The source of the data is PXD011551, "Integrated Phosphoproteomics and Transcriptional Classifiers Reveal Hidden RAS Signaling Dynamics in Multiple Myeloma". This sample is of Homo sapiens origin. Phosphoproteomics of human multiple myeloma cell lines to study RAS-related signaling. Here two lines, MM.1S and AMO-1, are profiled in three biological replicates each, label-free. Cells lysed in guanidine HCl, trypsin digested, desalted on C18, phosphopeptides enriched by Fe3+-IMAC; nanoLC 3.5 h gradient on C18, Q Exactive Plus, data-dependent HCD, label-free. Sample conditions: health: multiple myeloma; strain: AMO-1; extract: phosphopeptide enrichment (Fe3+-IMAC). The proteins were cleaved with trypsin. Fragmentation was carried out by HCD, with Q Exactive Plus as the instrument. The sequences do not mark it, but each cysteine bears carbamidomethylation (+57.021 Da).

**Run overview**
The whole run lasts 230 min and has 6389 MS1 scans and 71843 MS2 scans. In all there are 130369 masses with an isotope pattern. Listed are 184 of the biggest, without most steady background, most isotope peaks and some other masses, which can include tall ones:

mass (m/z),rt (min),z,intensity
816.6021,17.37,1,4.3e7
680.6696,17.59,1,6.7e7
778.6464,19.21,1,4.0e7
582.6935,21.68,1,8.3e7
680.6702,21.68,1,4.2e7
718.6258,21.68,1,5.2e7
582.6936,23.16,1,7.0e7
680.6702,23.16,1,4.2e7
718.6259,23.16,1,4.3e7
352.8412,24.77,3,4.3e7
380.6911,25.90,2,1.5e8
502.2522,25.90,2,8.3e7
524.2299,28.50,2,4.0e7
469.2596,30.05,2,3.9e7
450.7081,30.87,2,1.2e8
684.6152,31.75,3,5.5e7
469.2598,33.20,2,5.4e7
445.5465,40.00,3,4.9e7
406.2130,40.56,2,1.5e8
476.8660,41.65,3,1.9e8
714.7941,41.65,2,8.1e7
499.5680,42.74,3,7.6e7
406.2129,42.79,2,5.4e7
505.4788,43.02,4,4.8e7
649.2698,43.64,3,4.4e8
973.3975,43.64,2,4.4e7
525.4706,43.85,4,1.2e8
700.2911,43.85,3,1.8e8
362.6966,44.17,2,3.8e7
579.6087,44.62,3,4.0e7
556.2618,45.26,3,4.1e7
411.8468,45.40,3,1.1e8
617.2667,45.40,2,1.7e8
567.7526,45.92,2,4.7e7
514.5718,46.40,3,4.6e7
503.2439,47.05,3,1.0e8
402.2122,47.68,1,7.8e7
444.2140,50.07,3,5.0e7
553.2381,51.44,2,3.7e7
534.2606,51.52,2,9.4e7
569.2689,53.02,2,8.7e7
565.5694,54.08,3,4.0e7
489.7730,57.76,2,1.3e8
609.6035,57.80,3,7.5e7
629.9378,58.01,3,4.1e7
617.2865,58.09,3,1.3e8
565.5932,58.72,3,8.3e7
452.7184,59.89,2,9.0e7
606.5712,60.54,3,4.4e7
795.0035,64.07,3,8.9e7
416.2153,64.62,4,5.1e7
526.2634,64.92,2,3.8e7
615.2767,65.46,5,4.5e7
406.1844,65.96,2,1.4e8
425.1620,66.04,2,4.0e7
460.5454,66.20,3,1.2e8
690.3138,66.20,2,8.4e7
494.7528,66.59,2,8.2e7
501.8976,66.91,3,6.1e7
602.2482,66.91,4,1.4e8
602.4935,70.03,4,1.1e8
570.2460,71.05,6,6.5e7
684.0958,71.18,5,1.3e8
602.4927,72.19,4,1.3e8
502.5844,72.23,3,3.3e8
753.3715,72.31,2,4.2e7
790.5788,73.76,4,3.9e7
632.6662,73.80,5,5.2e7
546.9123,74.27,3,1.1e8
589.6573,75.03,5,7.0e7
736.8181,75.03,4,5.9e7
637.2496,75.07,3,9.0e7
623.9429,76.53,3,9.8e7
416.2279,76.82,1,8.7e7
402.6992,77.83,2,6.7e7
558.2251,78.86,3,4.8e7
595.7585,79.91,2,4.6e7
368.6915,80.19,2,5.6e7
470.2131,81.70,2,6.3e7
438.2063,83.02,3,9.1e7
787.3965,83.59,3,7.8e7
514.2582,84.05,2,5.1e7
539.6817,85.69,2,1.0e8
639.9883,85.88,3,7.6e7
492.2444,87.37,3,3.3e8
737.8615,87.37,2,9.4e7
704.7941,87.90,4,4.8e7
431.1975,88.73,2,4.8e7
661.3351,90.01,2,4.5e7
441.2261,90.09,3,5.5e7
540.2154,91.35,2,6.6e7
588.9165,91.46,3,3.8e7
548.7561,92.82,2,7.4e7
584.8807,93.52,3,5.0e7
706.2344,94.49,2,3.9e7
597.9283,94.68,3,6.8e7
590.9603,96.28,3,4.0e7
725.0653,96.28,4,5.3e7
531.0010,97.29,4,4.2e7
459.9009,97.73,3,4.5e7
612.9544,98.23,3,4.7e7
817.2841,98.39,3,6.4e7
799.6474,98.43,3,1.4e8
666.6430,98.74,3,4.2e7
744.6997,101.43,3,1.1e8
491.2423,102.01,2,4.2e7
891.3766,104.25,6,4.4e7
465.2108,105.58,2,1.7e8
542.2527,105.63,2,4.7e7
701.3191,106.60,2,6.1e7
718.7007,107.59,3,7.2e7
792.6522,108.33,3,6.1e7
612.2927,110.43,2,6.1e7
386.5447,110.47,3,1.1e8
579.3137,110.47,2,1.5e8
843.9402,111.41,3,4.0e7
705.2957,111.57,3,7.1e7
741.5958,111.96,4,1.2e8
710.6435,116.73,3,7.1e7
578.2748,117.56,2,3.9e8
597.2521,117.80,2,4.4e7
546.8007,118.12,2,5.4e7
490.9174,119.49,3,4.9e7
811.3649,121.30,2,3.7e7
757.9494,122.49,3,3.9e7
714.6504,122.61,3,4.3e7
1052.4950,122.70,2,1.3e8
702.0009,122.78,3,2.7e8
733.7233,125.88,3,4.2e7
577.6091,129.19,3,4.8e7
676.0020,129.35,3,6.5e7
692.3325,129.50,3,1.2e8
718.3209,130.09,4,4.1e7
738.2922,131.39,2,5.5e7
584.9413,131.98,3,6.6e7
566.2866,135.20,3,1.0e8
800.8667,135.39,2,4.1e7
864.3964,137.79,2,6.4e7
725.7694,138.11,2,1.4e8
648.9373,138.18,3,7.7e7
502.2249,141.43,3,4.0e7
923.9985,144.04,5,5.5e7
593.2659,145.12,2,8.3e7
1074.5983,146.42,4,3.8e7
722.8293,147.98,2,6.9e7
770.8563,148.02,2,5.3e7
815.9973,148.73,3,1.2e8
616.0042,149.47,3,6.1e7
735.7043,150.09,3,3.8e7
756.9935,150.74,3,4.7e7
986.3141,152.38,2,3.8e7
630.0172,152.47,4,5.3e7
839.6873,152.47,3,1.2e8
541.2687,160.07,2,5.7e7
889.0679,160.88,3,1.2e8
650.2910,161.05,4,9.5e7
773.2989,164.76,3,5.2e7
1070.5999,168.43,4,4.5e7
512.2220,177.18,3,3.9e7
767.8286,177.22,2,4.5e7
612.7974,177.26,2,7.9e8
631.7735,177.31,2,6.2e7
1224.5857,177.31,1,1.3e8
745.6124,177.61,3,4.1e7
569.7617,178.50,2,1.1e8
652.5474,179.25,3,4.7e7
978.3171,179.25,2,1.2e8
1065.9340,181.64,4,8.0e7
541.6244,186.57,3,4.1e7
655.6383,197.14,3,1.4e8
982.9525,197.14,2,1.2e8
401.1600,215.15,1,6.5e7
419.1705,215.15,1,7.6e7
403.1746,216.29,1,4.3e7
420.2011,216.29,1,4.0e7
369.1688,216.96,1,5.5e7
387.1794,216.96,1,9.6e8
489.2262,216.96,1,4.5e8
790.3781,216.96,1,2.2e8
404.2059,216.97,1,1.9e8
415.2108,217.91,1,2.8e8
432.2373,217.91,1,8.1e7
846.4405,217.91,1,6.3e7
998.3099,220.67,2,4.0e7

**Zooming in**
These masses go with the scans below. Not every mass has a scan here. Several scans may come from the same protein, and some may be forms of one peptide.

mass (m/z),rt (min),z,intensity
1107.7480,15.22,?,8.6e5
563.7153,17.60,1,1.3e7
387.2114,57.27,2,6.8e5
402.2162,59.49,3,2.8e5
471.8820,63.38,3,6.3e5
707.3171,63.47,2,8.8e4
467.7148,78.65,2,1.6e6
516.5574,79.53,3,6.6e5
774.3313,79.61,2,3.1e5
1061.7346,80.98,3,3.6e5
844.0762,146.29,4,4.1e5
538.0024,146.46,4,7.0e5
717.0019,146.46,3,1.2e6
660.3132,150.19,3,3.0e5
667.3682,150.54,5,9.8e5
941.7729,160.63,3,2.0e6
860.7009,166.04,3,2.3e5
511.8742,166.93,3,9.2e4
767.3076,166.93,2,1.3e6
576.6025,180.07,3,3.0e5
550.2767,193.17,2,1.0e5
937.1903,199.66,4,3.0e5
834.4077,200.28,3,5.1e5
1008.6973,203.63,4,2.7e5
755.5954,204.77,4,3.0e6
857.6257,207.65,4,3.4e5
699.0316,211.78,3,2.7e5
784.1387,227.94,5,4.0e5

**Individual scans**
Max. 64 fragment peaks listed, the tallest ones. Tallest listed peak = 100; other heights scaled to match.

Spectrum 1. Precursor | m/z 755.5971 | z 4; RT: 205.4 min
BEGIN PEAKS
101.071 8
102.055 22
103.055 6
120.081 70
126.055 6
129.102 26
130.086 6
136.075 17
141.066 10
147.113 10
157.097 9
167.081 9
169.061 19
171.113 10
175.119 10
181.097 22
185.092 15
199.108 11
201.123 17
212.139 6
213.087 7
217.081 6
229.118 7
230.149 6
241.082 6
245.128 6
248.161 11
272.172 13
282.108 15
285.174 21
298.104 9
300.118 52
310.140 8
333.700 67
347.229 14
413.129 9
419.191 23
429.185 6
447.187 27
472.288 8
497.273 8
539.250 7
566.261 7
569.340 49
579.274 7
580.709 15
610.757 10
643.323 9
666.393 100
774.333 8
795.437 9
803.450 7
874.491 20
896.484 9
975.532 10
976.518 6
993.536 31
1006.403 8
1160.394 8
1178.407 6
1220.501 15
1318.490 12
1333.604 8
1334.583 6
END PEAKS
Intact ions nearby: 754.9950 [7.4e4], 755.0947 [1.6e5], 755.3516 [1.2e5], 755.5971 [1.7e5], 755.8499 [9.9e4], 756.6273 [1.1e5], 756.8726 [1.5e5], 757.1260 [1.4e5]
Peak identities: nothing assigned
Likeliest peptide: not identified

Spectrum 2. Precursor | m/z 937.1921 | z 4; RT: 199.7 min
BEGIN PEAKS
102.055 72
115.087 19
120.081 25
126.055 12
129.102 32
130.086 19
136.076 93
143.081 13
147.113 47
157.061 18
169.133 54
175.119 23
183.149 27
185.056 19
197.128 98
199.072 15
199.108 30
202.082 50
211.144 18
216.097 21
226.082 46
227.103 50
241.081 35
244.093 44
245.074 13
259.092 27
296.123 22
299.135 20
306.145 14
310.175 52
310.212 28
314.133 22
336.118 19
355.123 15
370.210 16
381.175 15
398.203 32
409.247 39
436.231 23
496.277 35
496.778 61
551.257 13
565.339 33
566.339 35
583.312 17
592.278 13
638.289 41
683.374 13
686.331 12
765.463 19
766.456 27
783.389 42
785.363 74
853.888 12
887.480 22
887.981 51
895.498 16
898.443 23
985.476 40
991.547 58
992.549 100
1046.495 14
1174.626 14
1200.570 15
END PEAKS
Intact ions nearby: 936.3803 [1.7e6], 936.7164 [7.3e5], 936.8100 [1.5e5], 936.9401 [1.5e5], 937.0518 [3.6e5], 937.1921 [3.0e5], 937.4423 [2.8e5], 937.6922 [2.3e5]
Peak identities:
785.363	y6
102.055	imm. E
202.082	b2
638.289	y5
985.476	y8
398.203	b4
310.212	internal-PVI
120.081	imm. F
436.231	y3
898.443	y7
175.119	y1
299.135	b3
185.056	b2-NH3
370.210	a4
1200.570	y10
381.175	b4-NH3
551.257	y4
592.278	y10-NH3²⁺
Likeliest peptide: SNPVIPISSSNHSARS[+79.9663]PFEGAVTESQSLFSDNFR as its M+1 isotope, possible, 40% or SNPVIPIS[+79.9663]SSNHSARSPFEGAVTESQSLFSDNFR as its M+1 isotope, unlikely, 10% or SNPVIPISSSNHS[+79.9663]ARSPFEGAVTESQSLFSDNFR as its M+1 isotope, unlikely, 10% or SNPVIPISSS[+79.9663]NHSARSPFEGAVTESQSLFSDNFR as its M+1 isotope, unlikely, 10%
Positional isomers that this scan does not fully resolve.

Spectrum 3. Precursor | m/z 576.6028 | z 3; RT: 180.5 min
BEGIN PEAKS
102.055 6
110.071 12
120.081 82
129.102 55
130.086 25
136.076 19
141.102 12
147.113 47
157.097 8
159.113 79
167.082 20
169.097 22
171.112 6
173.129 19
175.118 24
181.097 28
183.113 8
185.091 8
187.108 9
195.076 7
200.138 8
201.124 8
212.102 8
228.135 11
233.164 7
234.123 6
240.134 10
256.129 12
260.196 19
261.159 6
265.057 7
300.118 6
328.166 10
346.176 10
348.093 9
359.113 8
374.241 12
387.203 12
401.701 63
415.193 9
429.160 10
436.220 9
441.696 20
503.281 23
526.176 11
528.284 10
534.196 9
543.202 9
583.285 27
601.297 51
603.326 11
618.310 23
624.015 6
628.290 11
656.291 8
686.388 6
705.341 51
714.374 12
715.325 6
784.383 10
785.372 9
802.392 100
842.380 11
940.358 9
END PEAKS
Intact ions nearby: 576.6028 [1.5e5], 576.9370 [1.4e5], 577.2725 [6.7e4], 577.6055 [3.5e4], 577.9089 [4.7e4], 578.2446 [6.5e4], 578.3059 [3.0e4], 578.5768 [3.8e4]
Peak identities:
802.392	y7
120.081	imm. F
159.113	a2
401.701	y7²⁺
129.102	y1-H2O
705.341	y6
601.297	b6-H3PO4
147.113	y1
130.086	y1-NH3
618.310	y5
503.281	y4
169.097	b2-H2O
167.082	internal-PS-H2O
260.196	y2
374.241	y3
714.374	b7-H3PO4
256.129	b3-H3PO4
228.135	internal-LN
346.176	internal-PTF
429.160	internal-PSDE
328.166	internal-PTF-H2O
784.383	y7-H2O
543.202	internal-PSDEN
534.196	b5-H2O
187.108	b2
785.372	y7-NH3
185.091	internal-PS
212.102	internal-NP
157.097	internal-PS-CO
200.138	internal-LN-CO
656.291	internal-PSDENL
233.164	internal-FL-CO
265.057	internal-S[+79.9663]P
300.118	internal-PSD
102.055	imm. E
261.159	internal-FL
Likeliest peptide: SVS[+79.9663]PTFLNPSDENLK, likely, 75% or S[+79.9663]VSPTFLNPSDENLK, unlikely, 15% or SVSPT[+79.9663]FLNPSDENLK, unlikely, 5%
Positional isomers that this scan does not fully resolve.

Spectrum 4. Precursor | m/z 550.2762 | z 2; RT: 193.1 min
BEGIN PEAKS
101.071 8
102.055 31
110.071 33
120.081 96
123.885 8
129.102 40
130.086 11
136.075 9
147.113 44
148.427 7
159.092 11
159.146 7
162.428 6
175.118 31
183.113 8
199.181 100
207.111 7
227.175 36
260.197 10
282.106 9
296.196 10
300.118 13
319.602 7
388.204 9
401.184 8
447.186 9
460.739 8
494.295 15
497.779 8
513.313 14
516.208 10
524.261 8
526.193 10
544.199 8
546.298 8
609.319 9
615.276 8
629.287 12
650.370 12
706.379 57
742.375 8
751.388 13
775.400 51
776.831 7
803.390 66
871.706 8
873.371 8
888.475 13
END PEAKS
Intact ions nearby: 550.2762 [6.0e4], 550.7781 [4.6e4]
Peak identities:
199.181	a2
120.081	imm. F
706.379	y6
775.400	y7-H3PO4
147.113	y1
129.102	y1-H2O
227.175	b2
494.295	y4
300.118	internal-PDS
888.475	y8-H3PO4
130.086	y1-NH3
296.196	b3-H3PO4
260.197	y2
447.186	internal-PDSF
609.319	y5
388.204	y7-H3PO4²⁺
282.106	internal-PDS-H2O
873.371	y7
742.375	b7-H3PO4
Likeliest peptide: ILS[+79.9663]PDSFIK, confident, 99%

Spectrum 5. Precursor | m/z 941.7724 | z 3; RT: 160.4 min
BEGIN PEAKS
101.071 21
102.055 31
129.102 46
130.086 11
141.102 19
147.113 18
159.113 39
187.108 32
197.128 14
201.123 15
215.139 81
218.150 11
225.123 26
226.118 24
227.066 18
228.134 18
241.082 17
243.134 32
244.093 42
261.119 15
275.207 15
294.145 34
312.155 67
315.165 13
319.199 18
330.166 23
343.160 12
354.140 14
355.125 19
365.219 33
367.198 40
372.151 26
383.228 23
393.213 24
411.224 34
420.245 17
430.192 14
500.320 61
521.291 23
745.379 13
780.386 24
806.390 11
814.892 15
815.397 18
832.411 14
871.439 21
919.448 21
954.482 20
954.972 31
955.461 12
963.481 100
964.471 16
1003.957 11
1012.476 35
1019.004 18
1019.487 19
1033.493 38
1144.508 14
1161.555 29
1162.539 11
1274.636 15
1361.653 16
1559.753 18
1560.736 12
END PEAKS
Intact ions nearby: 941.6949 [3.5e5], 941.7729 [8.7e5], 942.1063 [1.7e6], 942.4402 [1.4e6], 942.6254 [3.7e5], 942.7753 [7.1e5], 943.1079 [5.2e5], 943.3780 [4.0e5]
Peak identities:
963.481	y19-H3PO4²⁺
215.139	a2
312.155	b3-H2O
129.102	y1-H2O
244.093	internal-QD
159.113	internal-SV-CO
1033.493	y10
1012.476	y19²⁺
411.224	b4-H2O
243.134	b2
187.108	internal-SV
102.055	a1
1161.555	y11
372.151	internal-QDQ
225.123	b2-H2O
780.386	y15²⁺
226.118	internal-QP
521.291	y5
330.166	b3
919.448	y9
101.071	imm. Q
871.439	y17-H3PO4²⁺
1559.753	y15
815.397	y8-NH3
147.113	y1
228.134	internal-VQ
319.199	y3
420.245	y4
1361.653	y13
1274.636	y12
814.892	y16-H3PO4²⁺
201.123	y2-NH3
430.192	internal-SVQD
832.411	y8
1144.508	y11-NH3
315.165	internal-SVQ
745.379	y7
343.160	internal-VQD
218.150	y2
130.086	y1-NH3
1003.957	y19-NH3²⁺
Likeliest peptide: ELSVQDQPSLS[+79.9663]PTSLQNSSSHTTTAK, confident, 98%

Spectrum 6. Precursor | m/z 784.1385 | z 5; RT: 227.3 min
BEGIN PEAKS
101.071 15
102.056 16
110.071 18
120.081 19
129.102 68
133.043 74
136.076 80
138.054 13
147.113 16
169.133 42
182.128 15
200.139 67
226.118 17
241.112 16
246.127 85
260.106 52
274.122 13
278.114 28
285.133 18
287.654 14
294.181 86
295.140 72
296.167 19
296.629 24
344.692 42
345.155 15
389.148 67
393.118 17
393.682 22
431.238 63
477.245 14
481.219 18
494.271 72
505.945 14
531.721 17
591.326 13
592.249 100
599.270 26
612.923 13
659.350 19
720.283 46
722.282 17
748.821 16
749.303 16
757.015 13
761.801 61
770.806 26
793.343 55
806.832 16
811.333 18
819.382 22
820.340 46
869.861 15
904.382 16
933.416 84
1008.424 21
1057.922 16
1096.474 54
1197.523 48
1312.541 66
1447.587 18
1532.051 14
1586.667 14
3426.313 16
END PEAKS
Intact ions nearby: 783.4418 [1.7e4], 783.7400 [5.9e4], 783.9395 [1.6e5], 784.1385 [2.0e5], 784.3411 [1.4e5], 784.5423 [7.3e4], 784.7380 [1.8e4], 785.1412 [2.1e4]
Peak identities: nothing assigned
Likeliest peptide: no reliable match

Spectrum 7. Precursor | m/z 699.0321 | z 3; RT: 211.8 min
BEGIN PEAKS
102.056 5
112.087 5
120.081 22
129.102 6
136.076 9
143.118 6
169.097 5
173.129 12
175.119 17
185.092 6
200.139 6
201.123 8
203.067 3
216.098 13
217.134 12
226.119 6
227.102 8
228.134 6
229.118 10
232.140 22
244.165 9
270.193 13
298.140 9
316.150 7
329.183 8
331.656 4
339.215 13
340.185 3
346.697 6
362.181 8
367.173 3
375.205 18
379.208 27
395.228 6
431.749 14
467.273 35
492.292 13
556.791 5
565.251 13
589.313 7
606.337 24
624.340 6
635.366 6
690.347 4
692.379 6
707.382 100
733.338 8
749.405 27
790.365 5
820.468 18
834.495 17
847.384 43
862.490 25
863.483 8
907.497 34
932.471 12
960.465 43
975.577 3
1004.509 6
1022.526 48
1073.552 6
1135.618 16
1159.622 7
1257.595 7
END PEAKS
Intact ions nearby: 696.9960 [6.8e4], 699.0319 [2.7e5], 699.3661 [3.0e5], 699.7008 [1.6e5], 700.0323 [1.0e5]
Peak identities:
707.382	y6
1022.526	y9
960.465	b9
847.384	b8
467.273	b4-H3PO4
907.497	y8
749.405	b8-H3PO4
379.208	y3
862.490	b9-H3PO4
606.337	y5
232.140	y2
120.081	imm. F
820.468	y7
375.205	b8-H3PO4²⁺
175.119	y1
1135.618	y10
431.749	b9-H3PO4²⁺
492.292	y4
216.098	internal-TN
270.193	b2
565.251	b4
339.215	b3-H3PO4
173.129	internal-SI-CO
932.471	b17²⁺
229.118	internal-LD
298.140	internal-LDS-H2O
329.183	internal-ITN
362.181	y3-NH3
201.123	internal-SI
733.338	b6
1257.595	b12-H2O
316.150	internal-LDS
589.313	y5-NH3
228.134	internal-NI
346.697	b7-H3PO4²⁺
635.366	b6-H3PO4
1004.509	y9-H2O
1073.552	b10
200.139	internal-NI-CO
692.379	b7-H3PO4
226.119	internal-QP
790.365	b7
112.087	imm. R-NH3
169.097	internal-PA
331.656	b5²⁺
690.347	y6-NH3
975.577	b10-H3PO4
203.067	internal-DS
367.173	b6²⁺
Likeliest peptide: RLS[+79.9663]QPAGGLLDSITNIFGR, confident, 99%

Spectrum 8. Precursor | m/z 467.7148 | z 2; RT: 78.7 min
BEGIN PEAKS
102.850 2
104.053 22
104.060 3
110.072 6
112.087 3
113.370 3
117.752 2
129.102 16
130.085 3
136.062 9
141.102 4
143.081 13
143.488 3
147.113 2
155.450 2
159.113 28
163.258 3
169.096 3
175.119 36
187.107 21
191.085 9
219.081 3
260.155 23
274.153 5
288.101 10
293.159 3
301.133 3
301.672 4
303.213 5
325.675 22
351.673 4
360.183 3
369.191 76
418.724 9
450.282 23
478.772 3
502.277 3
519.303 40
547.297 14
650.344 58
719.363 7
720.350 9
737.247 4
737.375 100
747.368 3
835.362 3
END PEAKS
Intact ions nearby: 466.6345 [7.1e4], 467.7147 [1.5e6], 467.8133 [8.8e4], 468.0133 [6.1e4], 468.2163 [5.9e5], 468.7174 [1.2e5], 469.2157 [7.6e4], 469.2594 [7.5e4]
Peak identities:
737.375	y6-H3PO4
369.191	y6-H3PO4²⁺
650.344	y5-H3PO4
519.303	y4-H3PO4
175.119	y1
159.113	a2
260.155	y4-H3PO4²⁺
450.282	y3
104.053	imm. M
325.675	y5-H3PO4²⁺
187.107	b2
191.085	internal-SM-CO
418.724	p-H3PO4²⁺
303.213	y2
219.081	internal-SM
835.362	y6
169.096	b2-H2O
112.087	imm. R-NH3
Likeliest peptide: VSMS[+79.9663]FKR, confident, 99%

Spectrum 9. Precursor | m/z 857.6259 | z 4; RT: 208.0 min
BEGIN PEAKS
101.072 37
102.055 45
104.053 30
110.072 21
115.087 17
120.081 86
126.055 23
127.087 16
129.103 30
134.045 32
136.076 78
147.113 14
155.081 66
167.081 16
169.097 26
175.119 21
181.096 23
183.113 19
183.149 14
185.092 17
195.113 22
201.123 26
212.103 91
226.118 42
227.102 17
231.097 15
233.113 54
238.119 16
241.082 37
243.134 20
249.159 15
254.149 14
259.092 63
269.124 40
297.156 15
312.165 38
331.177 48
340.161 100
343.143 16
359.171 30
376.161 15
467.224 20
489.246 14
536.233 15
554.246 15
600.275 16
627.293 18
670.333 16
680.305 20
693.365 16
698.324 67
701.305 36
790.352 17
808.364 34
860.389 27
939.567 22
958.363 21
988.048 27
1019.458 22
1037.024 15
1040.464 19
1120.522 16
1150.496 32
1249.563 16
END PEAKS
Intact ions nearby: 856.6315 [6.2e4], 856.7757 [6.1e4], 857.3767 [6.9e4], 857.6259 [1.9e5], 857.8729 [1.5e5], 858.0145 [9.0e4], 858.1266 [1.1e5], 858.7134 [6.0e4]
Peak identities:
340.161	internal-PGGGA
212.103	internal-PGG
120.081	imm. F
136.076	imm. Y
233.113	y2
102.055	imm. E
226.118	internal-GAP
269.124	internal-PGGG
101.072	imm. Q
808.364	b8
1150.496	b12
134.045	y1
359.171	internal-PGGF
104.053	imm. M
1019.458	b11
467.224	internal-PPSGGA
790.352	b8-H2O
343.143	internal-GGMP
249.159	a2
Likeliest peptide: LYQSAGGMPGGMPGGFPGGGAPPSGGASS[+79.9663]GPTIEEVD as its M+1 isotope, unlikely, 20% or LYQSAGGMPGGMPGGFPGGGAPPSGGASSGPT[+79.9663]IEEVD as its M+1 isotope, unlikely, 20% or LYQSAGGMPGGMPGGFPGGGAPPSGGAS[+79.9663]SGPTIEEVD as its M+1 isotope, unlikely, 15%
Positional isomers that this scan does not fully resolve.

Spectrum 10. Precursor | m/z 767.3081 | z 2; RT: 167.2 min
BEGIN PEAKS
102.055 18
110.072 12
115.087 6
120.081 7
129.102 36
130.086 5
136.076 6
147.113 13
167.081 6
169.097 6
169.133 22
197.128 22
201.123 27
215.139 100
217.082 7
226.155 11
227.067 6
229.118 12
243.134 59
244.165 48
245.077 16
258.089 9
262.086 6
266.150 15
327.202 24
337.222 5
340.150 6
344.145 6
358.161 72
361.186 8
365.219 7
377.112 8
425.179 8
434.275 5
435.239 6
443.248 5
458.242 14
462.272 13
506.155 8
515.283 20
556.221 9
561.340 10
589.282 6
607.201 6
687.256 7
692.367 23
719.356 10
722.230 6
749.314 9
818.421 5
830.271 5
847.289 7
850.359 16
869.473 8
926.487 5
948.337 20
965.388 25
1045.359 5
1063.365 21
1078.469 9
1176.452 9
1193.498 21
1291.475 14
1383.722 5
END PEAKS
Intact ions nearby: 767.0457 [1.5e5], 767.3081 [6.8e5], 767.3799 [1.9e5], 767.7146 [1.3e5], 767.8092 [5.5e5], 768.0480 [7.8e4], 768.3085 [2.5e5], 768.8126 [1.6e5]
Peak identities:
215.139	a2
358.161	b3
243.134	b2
244.165	y2
129.102	y1-H2O
201.123	internal-DL-CO
965.388	y8-H3PO4
327.202	y3-H3PO4
1063.365	y8
1193.498	y10-H3PO4
948.337	y7
102.055	imm. E
850.359	y7-H3PO4
245.077	internal-ED
1291.475	y10
458.242	y4-H3PO4
147.113	y1
229.118	internal-DL
226.155	y2-H2O
1078.469	y9-H3PO4
556.221	y4
1176.452	y9
749.314	y6-H3PO4
425.179	y3
377.112	internal-DTC
217.082	internal-DT
687.256	y5
847.289	y6
589.282	y5-H3PO4
340.150	b3-H2O
227.067	internal-ED-H2O
262.086	internal-TC
344.145	internal-DLD
130.086	y1-NH3
1045.359	y8-H2O
830.271	y6-NH3
Likeliest peptide: LEDLDTCMMT[+79.9663]PK, confident, 99%

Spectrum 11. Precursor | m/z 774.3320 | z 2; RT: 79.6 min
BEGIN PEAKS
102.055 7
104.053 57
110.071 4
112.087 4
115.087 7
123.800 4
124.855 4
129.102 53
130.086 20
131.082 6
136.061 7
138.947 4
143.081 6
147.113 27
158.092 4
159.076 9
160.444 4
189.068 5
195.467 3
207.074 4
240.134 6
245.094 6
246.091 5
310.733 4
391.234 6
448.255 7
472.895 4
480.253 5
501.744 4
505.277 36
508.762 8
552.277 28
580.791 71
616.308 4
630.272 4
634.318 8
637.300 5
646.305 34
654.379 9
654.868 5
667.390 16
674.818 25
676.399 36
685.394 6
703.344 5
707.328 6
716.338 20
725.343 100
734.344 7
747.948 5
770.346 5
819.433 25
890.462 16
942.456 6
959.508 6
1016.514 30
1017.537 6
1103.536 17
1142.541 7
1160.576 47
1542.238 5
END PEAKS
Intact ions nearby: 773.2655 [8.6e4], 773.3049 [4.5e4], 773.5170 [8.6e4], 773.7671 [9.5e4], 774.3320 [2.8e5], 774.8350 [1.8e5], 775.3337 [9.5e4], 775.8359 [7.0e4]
Peak identities:
725.343	p-H3PO4²⁺
580.791	y13-H3PO4²⁺
104.053	imm. M
129.102	y1-H2O
1160.576	y13-H3PO4
505.277	y5
646.305	y14-H3PO4²⁺
1016.514	y11-H3PO4
552.277	y12-H3PO4²⁺
147.113	y1
819.433	y8
674.818	y15-H3PO4²⁺
130.086	y1-NH3
1103.536	y12-H3PO4
159.076	b2
634.318	y6
508.762	y11-H3PO4²⁺
102.055	imm. E
448.255	y4
131.082	a2
391.234	y3
189.068	internal-GM
246.091	internal-GMG
480.253	y10-H3PO4²⁺
616.308	y6-H2O
Likeliest peptide: TGMGSGS[+79.9663]AGKEGGPFK, confident, 98%

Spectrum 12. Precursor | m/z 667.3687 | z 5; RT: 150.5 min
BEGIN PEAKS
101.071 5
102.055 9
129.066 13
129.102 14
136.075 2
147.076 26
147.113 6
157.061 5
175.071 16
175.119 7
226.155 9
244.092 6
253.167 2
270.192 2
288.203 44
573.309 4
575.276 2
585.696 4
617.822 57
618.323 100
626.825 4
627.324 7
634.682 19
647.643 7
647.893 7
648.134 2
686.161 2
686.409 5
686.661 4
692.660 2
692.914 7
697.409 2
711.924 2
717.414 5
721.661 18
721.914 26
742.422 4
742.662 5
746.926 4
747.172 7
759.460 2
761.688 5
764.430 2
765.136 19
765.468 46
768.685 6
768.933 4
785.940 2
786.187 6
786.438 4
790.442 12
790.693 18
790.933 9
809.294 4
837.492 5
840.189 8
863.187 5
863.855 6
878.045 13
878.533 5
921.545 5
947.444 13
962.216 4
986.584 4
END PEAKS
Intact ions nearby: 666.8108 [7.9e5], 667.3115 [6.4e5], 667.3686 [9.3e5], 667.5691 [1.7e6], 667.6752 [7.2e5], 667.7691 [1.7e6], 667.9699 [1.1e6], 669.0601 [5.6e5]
Peak identities:
765.468	y14²⁺
147.076	a2
765.136	y21³⁺
175.071	b2
878.045	y16²⁺
840.189	y23³⁺
175.119	y1
244.092	b3-H2O
921.545	y17²⁺
157.061	b2-H2O
101.071	imm. Q
585.696	y16³⁺
Likeliest peptide: SSSSTPTS[+79.9663]PKPLLQSPKPSLAARPVIPQKPR, unlikely, 20% or SSSST[+79.9663]PTSPKPLLQSPKPSLAARPVIPQKPR, unlikely, 15% or SSS[+79.9663]STPTSPKPLLQSPKPSLAARPVIPQKPR, unlikely, 5%
Positional isomers that this scan does not fully resolve.

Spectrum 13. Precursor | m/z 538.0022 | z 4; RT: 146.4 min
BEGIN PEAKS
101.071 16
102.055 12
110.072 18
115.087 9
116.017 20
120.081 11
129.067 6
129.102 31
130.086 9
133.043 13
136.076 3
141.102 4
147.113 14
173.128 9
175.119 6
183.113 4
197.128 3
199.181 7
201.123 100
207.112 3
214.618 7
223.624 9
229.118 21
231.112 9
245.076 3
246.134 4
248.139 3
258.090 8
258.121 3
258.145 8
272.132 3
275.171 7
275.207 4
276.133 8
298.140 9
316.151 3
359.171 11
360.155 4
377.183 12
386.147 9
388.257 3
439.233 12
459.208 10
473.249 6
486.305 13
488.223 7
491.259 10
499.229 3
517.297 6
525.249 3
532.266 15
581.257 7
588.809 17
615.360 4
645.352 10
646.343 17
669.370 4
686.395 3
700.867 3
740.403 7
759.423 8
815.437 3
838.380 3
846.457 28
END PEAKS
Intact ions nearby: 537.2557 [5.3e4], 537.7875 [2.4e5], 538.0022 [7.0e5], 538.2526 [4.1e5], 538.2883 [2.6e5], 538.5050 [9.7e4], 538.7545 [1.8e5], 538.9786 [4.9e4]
Peak identities:
129.102	y1-H2O
110.072	imm. H
588.809	y11-H3PO4²⁺
101.071	a1
532.266	y10-H3PO4²⁺
147.113	y1
486.305	y4
133.043	imm. C(cam)
377.183	b3
439.233	y8-H3PO4²⁺
120.081	imm. F
359.171	b3-H2O
645.352	y12-H3PO4²⁺
386.147	internal-PCQ
130.086	y1-NH3
276.133	b2
740.403	y7-H3PO4
488.223	y8²⁺
581.257	y10²⁺
360.155	b3-NH3
275.207	y2
669.370	y6-H3PO4
499.229	internal-PCQL
258.121	b2-H2O
838.380	y7
248.139	a2
Likeliest peptide: QFTPCQLLADHANS[+79.9663]PNKK, confident, 99%
Likely also present: DLSLEEIQK, 2+, precursor 537.79. Ions: b2 229.118, y2 275.171, b3 316.151, y3 388.257, y4 517.297, y5 646.343, y6 759.423, y7 846.457

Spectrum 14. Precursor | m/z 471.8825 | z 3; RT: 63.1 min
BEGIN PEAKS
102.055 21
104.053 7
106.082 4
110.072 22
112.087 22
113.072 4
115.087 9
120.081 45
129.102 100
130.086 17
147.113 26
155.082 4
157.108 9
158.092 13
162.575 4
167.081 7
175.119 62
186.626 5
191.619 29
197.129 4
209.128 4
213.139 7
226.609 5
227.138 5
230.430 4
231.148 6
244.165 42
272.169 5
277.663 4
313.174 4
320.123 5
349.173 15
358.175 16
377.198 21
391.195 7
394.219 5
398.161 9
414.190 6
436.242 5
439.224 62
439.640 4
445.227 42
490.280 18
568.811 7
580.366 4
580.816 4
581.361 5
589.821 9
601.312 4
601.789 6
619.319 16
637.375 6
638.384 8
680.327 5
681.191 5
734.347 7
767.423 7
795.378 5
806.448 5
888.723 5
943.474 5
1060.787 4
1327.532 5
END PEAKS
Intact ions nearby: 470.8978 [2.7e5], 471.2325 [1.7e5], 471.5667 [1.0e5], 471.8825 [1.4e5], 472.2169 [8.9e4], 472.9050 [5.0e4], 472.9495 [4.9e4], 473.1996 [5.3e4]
Peak identities:
439.224	p-H3PO4³⁺
175.119	y1
191.619	b3-H3PO4²⁺
112.087	imm. R-NH3
377.198	y3
102.055	imm. E
490.280	y4
619.319	y5
349.173	b6-H3PO4²⁺
158.092	y1-NH3
398.161	b6²⁺
157.108	b2²⁺
734.347	y6
104.053	imm. M
227.138	b4-H3PO4²⁺
601.312	y5-H2O
Likeliest peptide: RRS[+79.9663]AEDELAMR, confident, 99%

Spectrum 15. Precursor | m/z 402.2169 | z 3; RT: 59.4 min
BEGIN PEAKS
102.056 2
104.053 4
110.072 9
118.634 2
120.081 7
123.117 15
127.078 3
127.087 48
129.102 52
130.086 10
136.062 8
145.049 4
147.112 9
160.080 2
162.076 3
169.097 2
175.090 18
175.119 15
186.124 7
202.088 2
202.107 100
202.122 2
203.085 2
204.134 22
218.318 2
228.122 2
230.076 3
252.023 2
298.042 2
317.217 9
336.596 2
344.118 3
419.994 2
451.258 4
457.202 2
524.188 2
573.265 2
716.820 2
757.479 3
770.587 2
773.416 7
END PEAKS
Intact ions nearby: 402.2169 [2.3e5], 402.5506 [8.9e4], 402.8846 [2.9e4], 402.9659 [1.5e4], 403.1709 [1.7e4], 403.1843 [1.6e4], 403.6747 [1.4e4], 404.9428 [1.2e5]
Peak identities:
129.102	y1-H2O
204.134	y2
175.090	a2
130.086	y1-NH3
317.217	y3
147.112	y1
773.416	y7
186.124	y2-H2O
451.258	y8²⁺
104.053	imm. M
344.118	internal-DNN
457.202	internal-DNNL
203.085	b2
Likeliest peptide: AMTKDNNLLGK, confident, 98%

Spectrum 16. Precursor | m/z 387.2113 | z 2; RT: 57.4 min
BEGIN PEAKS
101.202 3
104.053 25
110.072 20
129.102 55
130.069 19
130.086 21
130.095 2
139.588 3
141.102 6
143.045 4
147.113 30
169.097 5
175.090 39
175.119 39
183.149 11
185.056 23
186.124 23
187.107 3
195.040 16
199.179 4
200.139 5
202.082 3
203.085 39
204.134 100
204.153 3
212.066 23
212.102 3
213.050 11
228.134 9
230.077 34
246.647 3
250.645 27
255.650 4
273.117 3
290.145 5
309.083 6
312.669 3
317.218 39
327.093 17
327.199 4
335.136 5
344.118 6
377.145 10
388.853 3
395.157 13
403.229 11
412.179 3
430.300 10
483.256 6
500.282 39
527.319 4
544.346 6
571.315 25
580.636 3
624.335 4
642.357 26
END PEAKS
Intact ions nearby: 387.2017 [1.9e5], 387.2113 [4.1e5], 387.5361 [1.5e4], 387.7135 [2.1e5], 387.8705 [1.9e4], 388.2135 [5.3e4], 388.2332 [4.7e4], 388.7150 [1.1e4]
Compared with scan 15, the neutral mass is about 431.22 Da lighter. Shared peaks include scan 15's y1, y2 and y3.
Peak identities:
204.134	y2
129.102	y1-H2O
317.218	y3
230.077	b2
147.113	y1
186.124	y2-H2O
212.066	b2-H2O
130.086	y1-NH3
327.093	b3-NH3
213.050	b2-NH3
430.300	y4
344.118	b3
544.346	y5
527.319	y5-NH3
187.107	y2-NH3
202.082	a2
Likeliest peptide: DNNLLGK, confident, 99%

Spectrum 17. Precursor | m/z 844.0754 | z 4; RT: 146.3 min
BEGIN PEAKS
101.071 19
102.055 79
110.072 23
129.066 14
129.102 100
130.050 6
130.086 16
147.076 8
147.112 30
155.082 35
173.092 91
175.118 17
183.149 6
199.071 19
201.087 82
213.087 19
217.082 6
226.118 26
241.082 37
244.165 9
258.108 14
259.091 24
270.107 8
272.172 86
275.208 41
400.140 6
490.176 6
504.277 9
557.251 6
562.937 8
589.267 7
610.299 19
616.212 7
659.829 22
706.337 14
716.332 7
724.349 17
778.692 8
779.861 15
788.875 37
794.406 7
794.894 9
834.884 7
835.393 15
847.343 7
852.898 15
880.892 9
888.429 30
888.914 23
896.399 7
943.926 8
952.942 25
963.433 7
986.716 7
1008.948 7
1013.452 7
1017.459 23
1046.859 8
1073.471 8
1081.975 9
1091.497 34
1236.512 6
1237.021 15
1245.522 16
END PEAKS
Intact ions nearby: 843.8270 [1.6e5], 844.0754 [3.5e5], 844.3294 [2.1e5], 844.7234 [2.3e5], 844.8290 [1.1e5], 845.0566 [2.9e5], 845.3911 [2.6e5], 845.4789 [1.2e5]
Peak identities:
129.102	y1-H2O
173.092	a2
201.087	b2
102.055	imm. E
275.208	y2
788.875	y14²⁺
241.082	internal-EE-H2O
1091.497	y10
888.429	y16²⁺
147.112	y1
952.942	y17²⁺
259.091	internal-EE
1017.459	y18²⁺
659.829	y12²⁺
101.071	imm. Q
199.071	internal-ES-H2O
610.299	y11²⁺
724.349	y13²⁺
1245.522	y22-H3PO4²⁺
130.086	y1-NH3
779.861	y14-H2O²⁺
852.898	y15²⁺
258.108	internal-QE
706.337	y6
129.066	internal-GA
504.277	y4
1081.975	y19²⁺
943.926	y17-H2O²⁺
1073.471	y10-H2O
270.107	b3-H2O
1008.948	y18-NH3²⁺
616.212	b7-H3PO4
963.433	y8
217.082	internal-ES
490.176	b5
Likeliest peptide: AESSDS[+79.9663]GAES[+79.9663]EEEEAQEEVKGAEQSDNDKK as its M+1 isotope, likely, 75% or AESS[+79.9663]DSGAES[+79.9663]EEEEAQEEVKGAEQSDNDKK as its M+1 isotope, unlikely, 10% or AES[+79.9663]SDSGAES[+79.9663]EEEEAQEEVKGAEQSDNDKK as its M+1 isotope, unlikely, 5%
Positional isomers that this scan does not fully resolve.

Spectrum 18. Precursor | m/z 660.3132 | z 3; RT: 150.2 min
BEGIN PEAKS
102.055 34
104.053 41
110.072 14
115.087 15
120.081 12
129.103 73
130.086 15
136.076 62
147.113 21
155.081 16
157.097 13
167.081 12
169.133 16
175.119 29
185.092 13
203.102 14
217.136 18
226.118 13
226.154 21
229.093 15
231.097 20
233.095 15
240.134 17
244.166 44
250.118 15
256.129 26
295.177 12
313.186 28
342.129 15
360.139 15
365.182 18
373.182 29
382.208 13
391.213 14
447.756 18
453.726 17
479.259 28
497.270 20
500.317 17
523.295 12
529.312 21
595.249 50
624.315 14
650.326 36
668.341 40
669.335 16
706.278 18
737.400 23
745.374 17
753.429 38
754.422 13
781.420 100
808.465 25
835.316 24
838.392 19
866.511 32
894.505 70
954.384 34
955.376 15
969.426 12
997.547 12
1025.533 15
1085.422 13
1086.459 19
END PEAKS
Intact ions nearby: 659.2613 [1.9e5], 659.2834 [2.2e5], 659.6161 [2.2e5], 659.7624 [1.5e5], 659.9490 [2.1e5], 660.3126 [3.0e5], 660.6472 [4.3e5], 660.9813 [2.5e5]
Peak identities:
781.420	b7
129.103	y1-H2O
894.505	b8
595.249	y5
244.166	y2
104.053	imm. M
668.341	b6
753.429	a7
650.326	b6-H2O
954.384	y8
102.055	imm. E
866.511	a8
373.182	b3
313.186	y3-H3PO4
835.316	y7-H2O
226.154	y2-H2O
147.113	y1
231.097	internal-TE
497.270	y5-H3PO4
447.756	b8²⁺
706.278	y6-H2O
342.129	internal-TEE-H2O
130.086	y1-NH3
233.095	internal-MT
360.139	internal-TEE
203.102	internal-TE-CO
391.213	b7²⁺
185.092	internal-PS
157.097	y3-H3PO4²⁺
1085.422	y9
382.208	b7-H2O²⁺
167.081	internal-PS-H2O
Likeliest peptide: SERPPTILMTEEPSS[+79.9663]PK, probable, 95%

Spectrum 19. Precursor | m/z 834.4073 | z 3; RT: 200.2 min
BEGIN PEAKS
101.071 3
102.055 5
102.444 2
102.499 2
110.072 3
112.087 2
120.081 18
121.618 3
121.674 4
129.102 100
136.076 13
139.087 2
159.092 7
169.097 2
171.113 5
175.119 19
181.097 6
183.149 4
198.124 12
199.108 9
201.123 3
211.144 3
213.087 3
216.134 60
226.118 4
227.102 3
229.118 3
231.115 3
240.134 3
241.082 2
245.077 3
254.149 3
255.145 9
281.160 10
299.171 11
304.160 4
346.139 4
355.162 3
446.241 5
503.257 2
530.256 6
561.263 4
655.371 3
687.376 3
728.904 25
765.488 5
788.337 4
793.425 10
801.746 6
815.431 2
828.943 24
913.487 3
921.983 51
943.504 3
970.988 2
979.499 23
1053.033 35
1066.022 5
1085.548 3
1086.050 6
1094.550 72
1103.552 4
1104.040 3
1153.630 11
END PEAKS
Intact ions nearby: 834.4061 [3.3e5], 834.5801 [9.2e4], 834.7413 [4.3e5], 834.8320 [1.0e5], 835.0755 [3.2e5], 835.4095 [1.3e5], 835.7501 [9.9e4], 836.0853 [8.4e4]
Peak identities:
1094.550	y18-H3PO4²⁺
216.134	b2
921.983	y15²⁺
1053.033	y17²⁺
728.904	y12²⁺
828.943	y14²⁺
979.499	y16²⁺
175.119	y1
120.081	imm. F
198.124	b2-H2O
1153.630	y10
299.171	b3-H3PO4
793.425	y13²⁺
199.108	b2-NH3
159.092	imm. W
801.746	p-H3PO4³⁺
446.241	b4-H3PO4
102.055	imm. E
561.263	b5-H3PO4
304.160	y2
183.149	internal-PI-CO
687.376	y6
211.144	internal-PI
101.071	imm. Q
943.504	y8
655.371	y11²⁺
503.257	y4
970.988	y16-NH3²⁺
112.087	imm. R-NH3
815.431	y7
Likeliest peptide: SKT[+79.9663]FDWAEFRPIQQALAQER, likely, 70% or S[+79.9663]KTFDWAEFRPIQQALAQER, unlikely, 30%
Positional isomers that this scan does not fully resolve.

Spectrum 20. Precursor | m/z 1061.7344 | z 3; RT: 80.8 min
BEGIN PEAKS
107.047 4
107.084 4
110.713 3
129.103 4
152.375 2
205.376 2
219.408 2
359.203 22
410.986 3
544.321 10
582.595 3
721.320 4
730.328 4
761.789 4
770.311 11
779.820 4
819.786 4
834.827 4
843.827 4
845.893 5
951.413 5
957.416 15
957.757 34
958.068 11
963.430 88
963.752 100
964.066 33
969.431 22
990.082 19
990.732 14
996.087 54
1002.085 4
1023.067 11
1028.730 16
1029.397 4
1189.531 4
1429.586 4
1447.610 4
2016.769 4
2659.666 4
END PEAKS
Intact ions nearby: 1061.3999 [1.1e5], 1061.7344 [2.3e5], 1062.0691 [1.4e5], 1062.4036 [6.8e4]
Peak identities: nothing assigned
Likeliest peptide: no peptide assigned

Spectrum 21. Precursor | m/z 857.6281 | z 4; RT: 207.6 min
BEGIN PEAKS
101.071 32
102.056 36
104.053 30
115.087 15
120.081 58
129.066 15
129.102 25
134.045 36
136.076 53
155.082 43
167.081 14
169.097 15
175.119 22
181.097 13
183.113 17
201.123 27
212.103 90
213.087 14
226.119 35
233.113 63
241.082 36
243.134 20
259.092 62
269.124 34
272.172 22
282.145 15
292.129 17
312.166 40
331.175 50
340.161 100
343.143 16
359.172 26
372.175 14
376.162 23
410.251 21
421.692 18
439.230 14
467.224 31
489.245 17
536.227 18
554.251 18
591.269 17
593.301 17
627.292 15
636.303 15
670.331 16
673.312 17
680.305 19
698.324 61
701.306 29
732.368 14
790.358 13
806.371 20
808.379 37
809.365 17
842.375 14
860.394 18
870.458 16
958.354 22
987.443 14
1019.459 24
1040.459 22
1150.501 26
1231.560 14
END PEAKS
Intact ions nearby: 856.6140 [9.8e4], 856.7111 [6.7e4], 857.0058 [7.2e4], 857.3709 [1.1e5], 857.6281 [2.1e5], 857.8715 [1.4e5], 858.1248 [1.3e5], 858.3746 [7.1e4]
Peak identities:
233.113	y2
120.081	imm. F
136.076	imm. Y
134.045	y1
102.056	imm. E
101.071	imm. Q
104.053	imm. M
1150.501	b12
1019.459	b11
790.358	b8-H2O
Likeliest peptide: LYQSAGGMPGGMPGGFPGGGAPPSGGASSGPT[+79.9663]IEEVD as its M+1 isotope, unlikely, 20% or LYQSAGGMPGGMPGGFPGGGAPPSGGASS[+79.9663]GPTIEEVD as its M+1 isotope, unlikely, 20% or LYQSAGGMPGGMPGGFPGGGAPPSGGAS[+79.9663]SGPTIEEVD as its M+1 isotope, unlikely, 15%
Positional isomers that this scan does not fully resolve.

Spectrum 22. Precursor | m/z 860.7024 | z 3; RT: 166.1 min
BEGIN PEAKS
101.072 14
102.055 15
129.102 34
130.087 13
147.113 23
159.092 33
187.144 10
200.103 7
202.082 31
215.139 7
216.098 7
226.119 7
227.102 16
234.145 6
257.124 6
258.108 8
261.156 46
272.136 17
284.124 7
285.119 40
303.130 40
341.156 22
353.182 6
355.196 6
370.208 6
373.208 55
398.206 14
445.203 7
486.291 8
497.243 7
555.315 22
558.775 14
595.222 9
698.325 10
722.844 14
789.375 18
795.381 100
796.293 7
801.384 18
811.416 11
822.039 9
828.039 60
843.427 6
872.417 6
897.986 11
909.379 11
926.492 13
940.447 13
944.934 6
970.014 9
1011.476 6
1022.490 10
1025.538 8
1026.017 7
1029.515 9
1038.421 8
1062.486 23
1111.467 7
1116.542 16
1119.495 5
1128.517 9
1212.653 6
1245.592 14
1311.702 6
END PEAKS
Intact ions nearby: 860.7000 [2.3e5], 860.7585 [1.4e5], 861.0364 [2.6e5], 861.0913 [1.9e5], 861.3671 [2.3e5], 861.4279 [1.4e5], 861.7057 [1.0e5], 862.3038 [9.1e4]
Peak identities:
828.039	p-H3PO4³⁺
261.156	y3
129.102	y1-H2O
159.092	imm. W
202.082	internal-GSG
1062.486	y20-H2O²⁺
147.113	y1
341.156	b3-H3PO4
272.136	b2
1116.542	y10-H3PO4
102.055	imm. E
1245.592	y11-H3PO4
558.775	y10-H3PO4²⁺
722.844	y13-H3PO4²⁺
101.072	imm. Q
940.447	b10-H3PO4
130.087	y1-NH3
909.379	b9
811.416	b9-H3PO4
698.325	b8-H3PO4
1022.490	y20-H3PO4²⁺
595.222	b5
1029.515	y9-H3PO4
1038.421	b10
258.108	internal-QE
796.293	b8
1111.467	b20-H3PO4²⁺
497.243	b5-H3PO4
445.203	y5-H3PO4
200.103	internal-AQ
843.427	y8-H3PO4
872.417	y16-H3PO4²⁺
1011.476	b11-H3PO4
Likeliest peptide: RDS[+79.9663]GVGSGLEAQESWERLS[+79.9663]DGGK, probable, 85% or RDS[+79.9663]GVGSGLEAQES[+79.9663]WERLSDGGK, unlikely, 5%
Positional isomers that this scan does not fully resolve.

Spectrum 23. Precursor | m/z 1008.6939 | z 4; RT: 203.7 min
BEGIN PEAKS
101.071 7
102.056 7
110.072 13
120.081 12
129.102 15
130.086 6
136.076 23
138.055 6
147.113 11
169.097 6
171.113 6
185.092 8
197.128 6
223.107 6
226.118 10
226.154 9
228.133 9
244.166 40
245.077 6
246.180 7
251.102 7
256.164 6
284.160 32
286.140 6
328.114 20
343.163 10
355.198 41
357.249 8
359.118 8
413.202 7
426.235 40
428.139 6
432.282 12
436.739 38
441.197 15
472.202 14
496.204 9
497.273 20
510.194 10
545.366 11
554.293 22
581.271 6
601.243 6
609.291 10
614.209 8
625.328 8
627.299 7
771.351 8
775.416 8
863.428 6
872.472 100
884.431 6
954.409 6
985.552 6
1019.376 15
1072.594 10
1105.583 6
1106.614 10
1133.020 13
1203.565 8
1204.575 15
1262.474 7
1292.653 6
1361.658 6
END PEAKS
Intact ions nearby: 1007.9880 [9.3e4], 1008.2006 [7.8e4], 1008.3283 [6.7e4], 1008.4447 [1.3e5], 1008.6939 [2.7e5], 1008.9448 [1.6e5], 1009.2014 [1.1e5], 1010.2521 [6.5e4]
Peak identities:
872.472	y8
436.739	y8²⁺
136.076	imm. Y
328.114	internal-PDD
129.102	y1-H2O
441.197	internal-LPDD
472.202	b4
1133.020	y20²⁺
432.282	y4
147.113	y1
545.366	y5
343.163	b3
1072.594	y10
228.133	b2
775.416	y7
359.118	internal-NDE
771.351	b7
627.299	internal-PDDISV
413.202	internal-SLPD
246.180	y2
102.056	imm. E
985.552	y9
884.431	b8
130.086	y1-NH3
581.271	internal-PPRDD
954.409	y26³⁺
1361.658	y13
286.140	internal-GLD
Likeliest peptide: INDELEGLGLDAGS[+79.9663]EGDPPRDDCYDSSSLPDDISVVK as its M+2 isotope, probable, 85%

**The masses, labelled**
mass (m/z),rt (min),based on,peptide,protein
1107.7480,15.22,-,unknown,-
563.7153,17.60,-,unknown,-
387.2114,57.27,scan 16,DNNLLGK,HSPA8 (or a close relative)
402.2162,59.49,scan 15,AMTKDNNLLGK,HSPA8 (or a close relative)
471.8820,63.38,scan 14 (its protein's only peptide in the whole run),RRS[+79.9663]AEDELAMR,EXOSC2 (rests on one peptide)
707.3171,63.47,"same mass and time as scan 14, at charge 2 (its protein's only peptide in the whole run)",RRS[+79.9663]AEDELAMR,EXOSC2 (rests on one peptide)
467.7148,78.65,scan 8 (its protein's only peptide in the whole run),VSMS[+79.9663]FKR,LAPTM4A (rests on one peptide)
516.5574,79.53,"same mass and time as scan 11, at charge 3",TGMGSGS[+79.9663]AGKEGGPFK,C2CD5
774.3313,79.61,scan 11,TGMGSGS[+79.9663]AGKEGGPFK,C2CD5
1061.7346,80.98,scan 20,unknown,-
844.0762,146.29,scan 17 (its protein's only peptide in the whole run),AESSDS[+79.9663]GAES[+79.9663]EEEEAQEEVKGAEQSDNDKK as its M+1 isotope (site uncertain),ACBD5 (rests on one peptide)
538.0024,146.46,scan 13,QFTPCQLLADHANS[+79.9663]PNKK,HADHA
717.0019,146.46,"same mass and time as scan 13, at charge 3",QFTPCQLLADHANS[+79.9663]PNKK,HADHA
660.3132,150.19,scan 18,SERPPTILMTEEPSS[+79.9663]PK,CARMIL1
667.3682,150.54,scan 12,SSSSTPTS[+79.9663]PKPLLQSPKPSLAARPVIPQKPR (only a guess),"CARMIL1, if the peptide is right"
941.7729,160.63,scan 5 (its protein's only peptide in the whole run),ELSVQDQPSLS[+79.9663]PTSLQNSSSHTTTAK,CNOT4 (rests on one peptide)
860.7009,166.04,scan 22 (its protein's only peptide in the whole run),RDS[+79.9663]GVGSGLEAQESWERLS[+79.9663]DGGK (site uncertain),SCAP (rests on one peptide)
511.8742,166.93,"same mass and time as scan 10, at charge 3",LEDLDTCMMT[+79.9663]PK,CARMIL1
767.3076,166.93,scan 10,LEDLDTCMMT[+79.9663]PK,CARMIL1
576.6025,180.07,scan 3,SVS[+79.9663]PTFLNPSDENLK (site uncertain),AKAP11
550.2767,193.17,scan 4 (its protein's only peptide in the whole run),ILS[+79.9663]PDSFIK,ASPM (rests on one peptide)
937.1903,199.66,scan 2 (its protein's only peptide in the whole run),SNPVIPISSSNHSARS[+79.9663]PFEGAVTESQSLFSDNFR as its M+1 isotope (only a guess),"CNOT4, if the peptide is right (rests on one peptide)"
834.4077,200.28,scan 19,SKT[+79.9663]FDWAEFRPIQQALAQER (site uncertain),MPRIP
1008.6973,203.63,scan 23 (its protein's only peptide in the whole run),INDELEGLGLDAGS[+79.9663]EGDPPRDDCYDSSSLPDDISVVK as its M+2 isotope,BEND3 (rests on one peptide)
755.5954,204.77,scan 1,unknown,-
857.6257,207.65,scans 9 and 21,LYQSAGGMPGGMPGGFPGGGAPPSGGASSGPT[+79.9663]IEEVD as its M+1 isotope (only a guess),"HSPA8, if the peptide is right"
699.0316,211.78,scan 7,RLS[+79.9663]QPAGGLLDSITNIFGR,ATG16L1
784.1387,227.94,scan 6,unknown,-

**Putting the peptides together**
- Scans 10 and 18: 2 peptides of F-actin-uncapping protein LRRC16A (CARMIL1, Q5VZK9). These scans cover residues 907-918 and 1080-1096 of its 1371 residues. Scan 12 may belong here too.
- Scans 15 and 16: 2 peptides of Heat shock cognate 71 kDa protein (HSPA8, P11142). These scans cover residues 448-458 of its 646 residues. Each could also come from a close relative. Scans 9 and 21 may belong here too.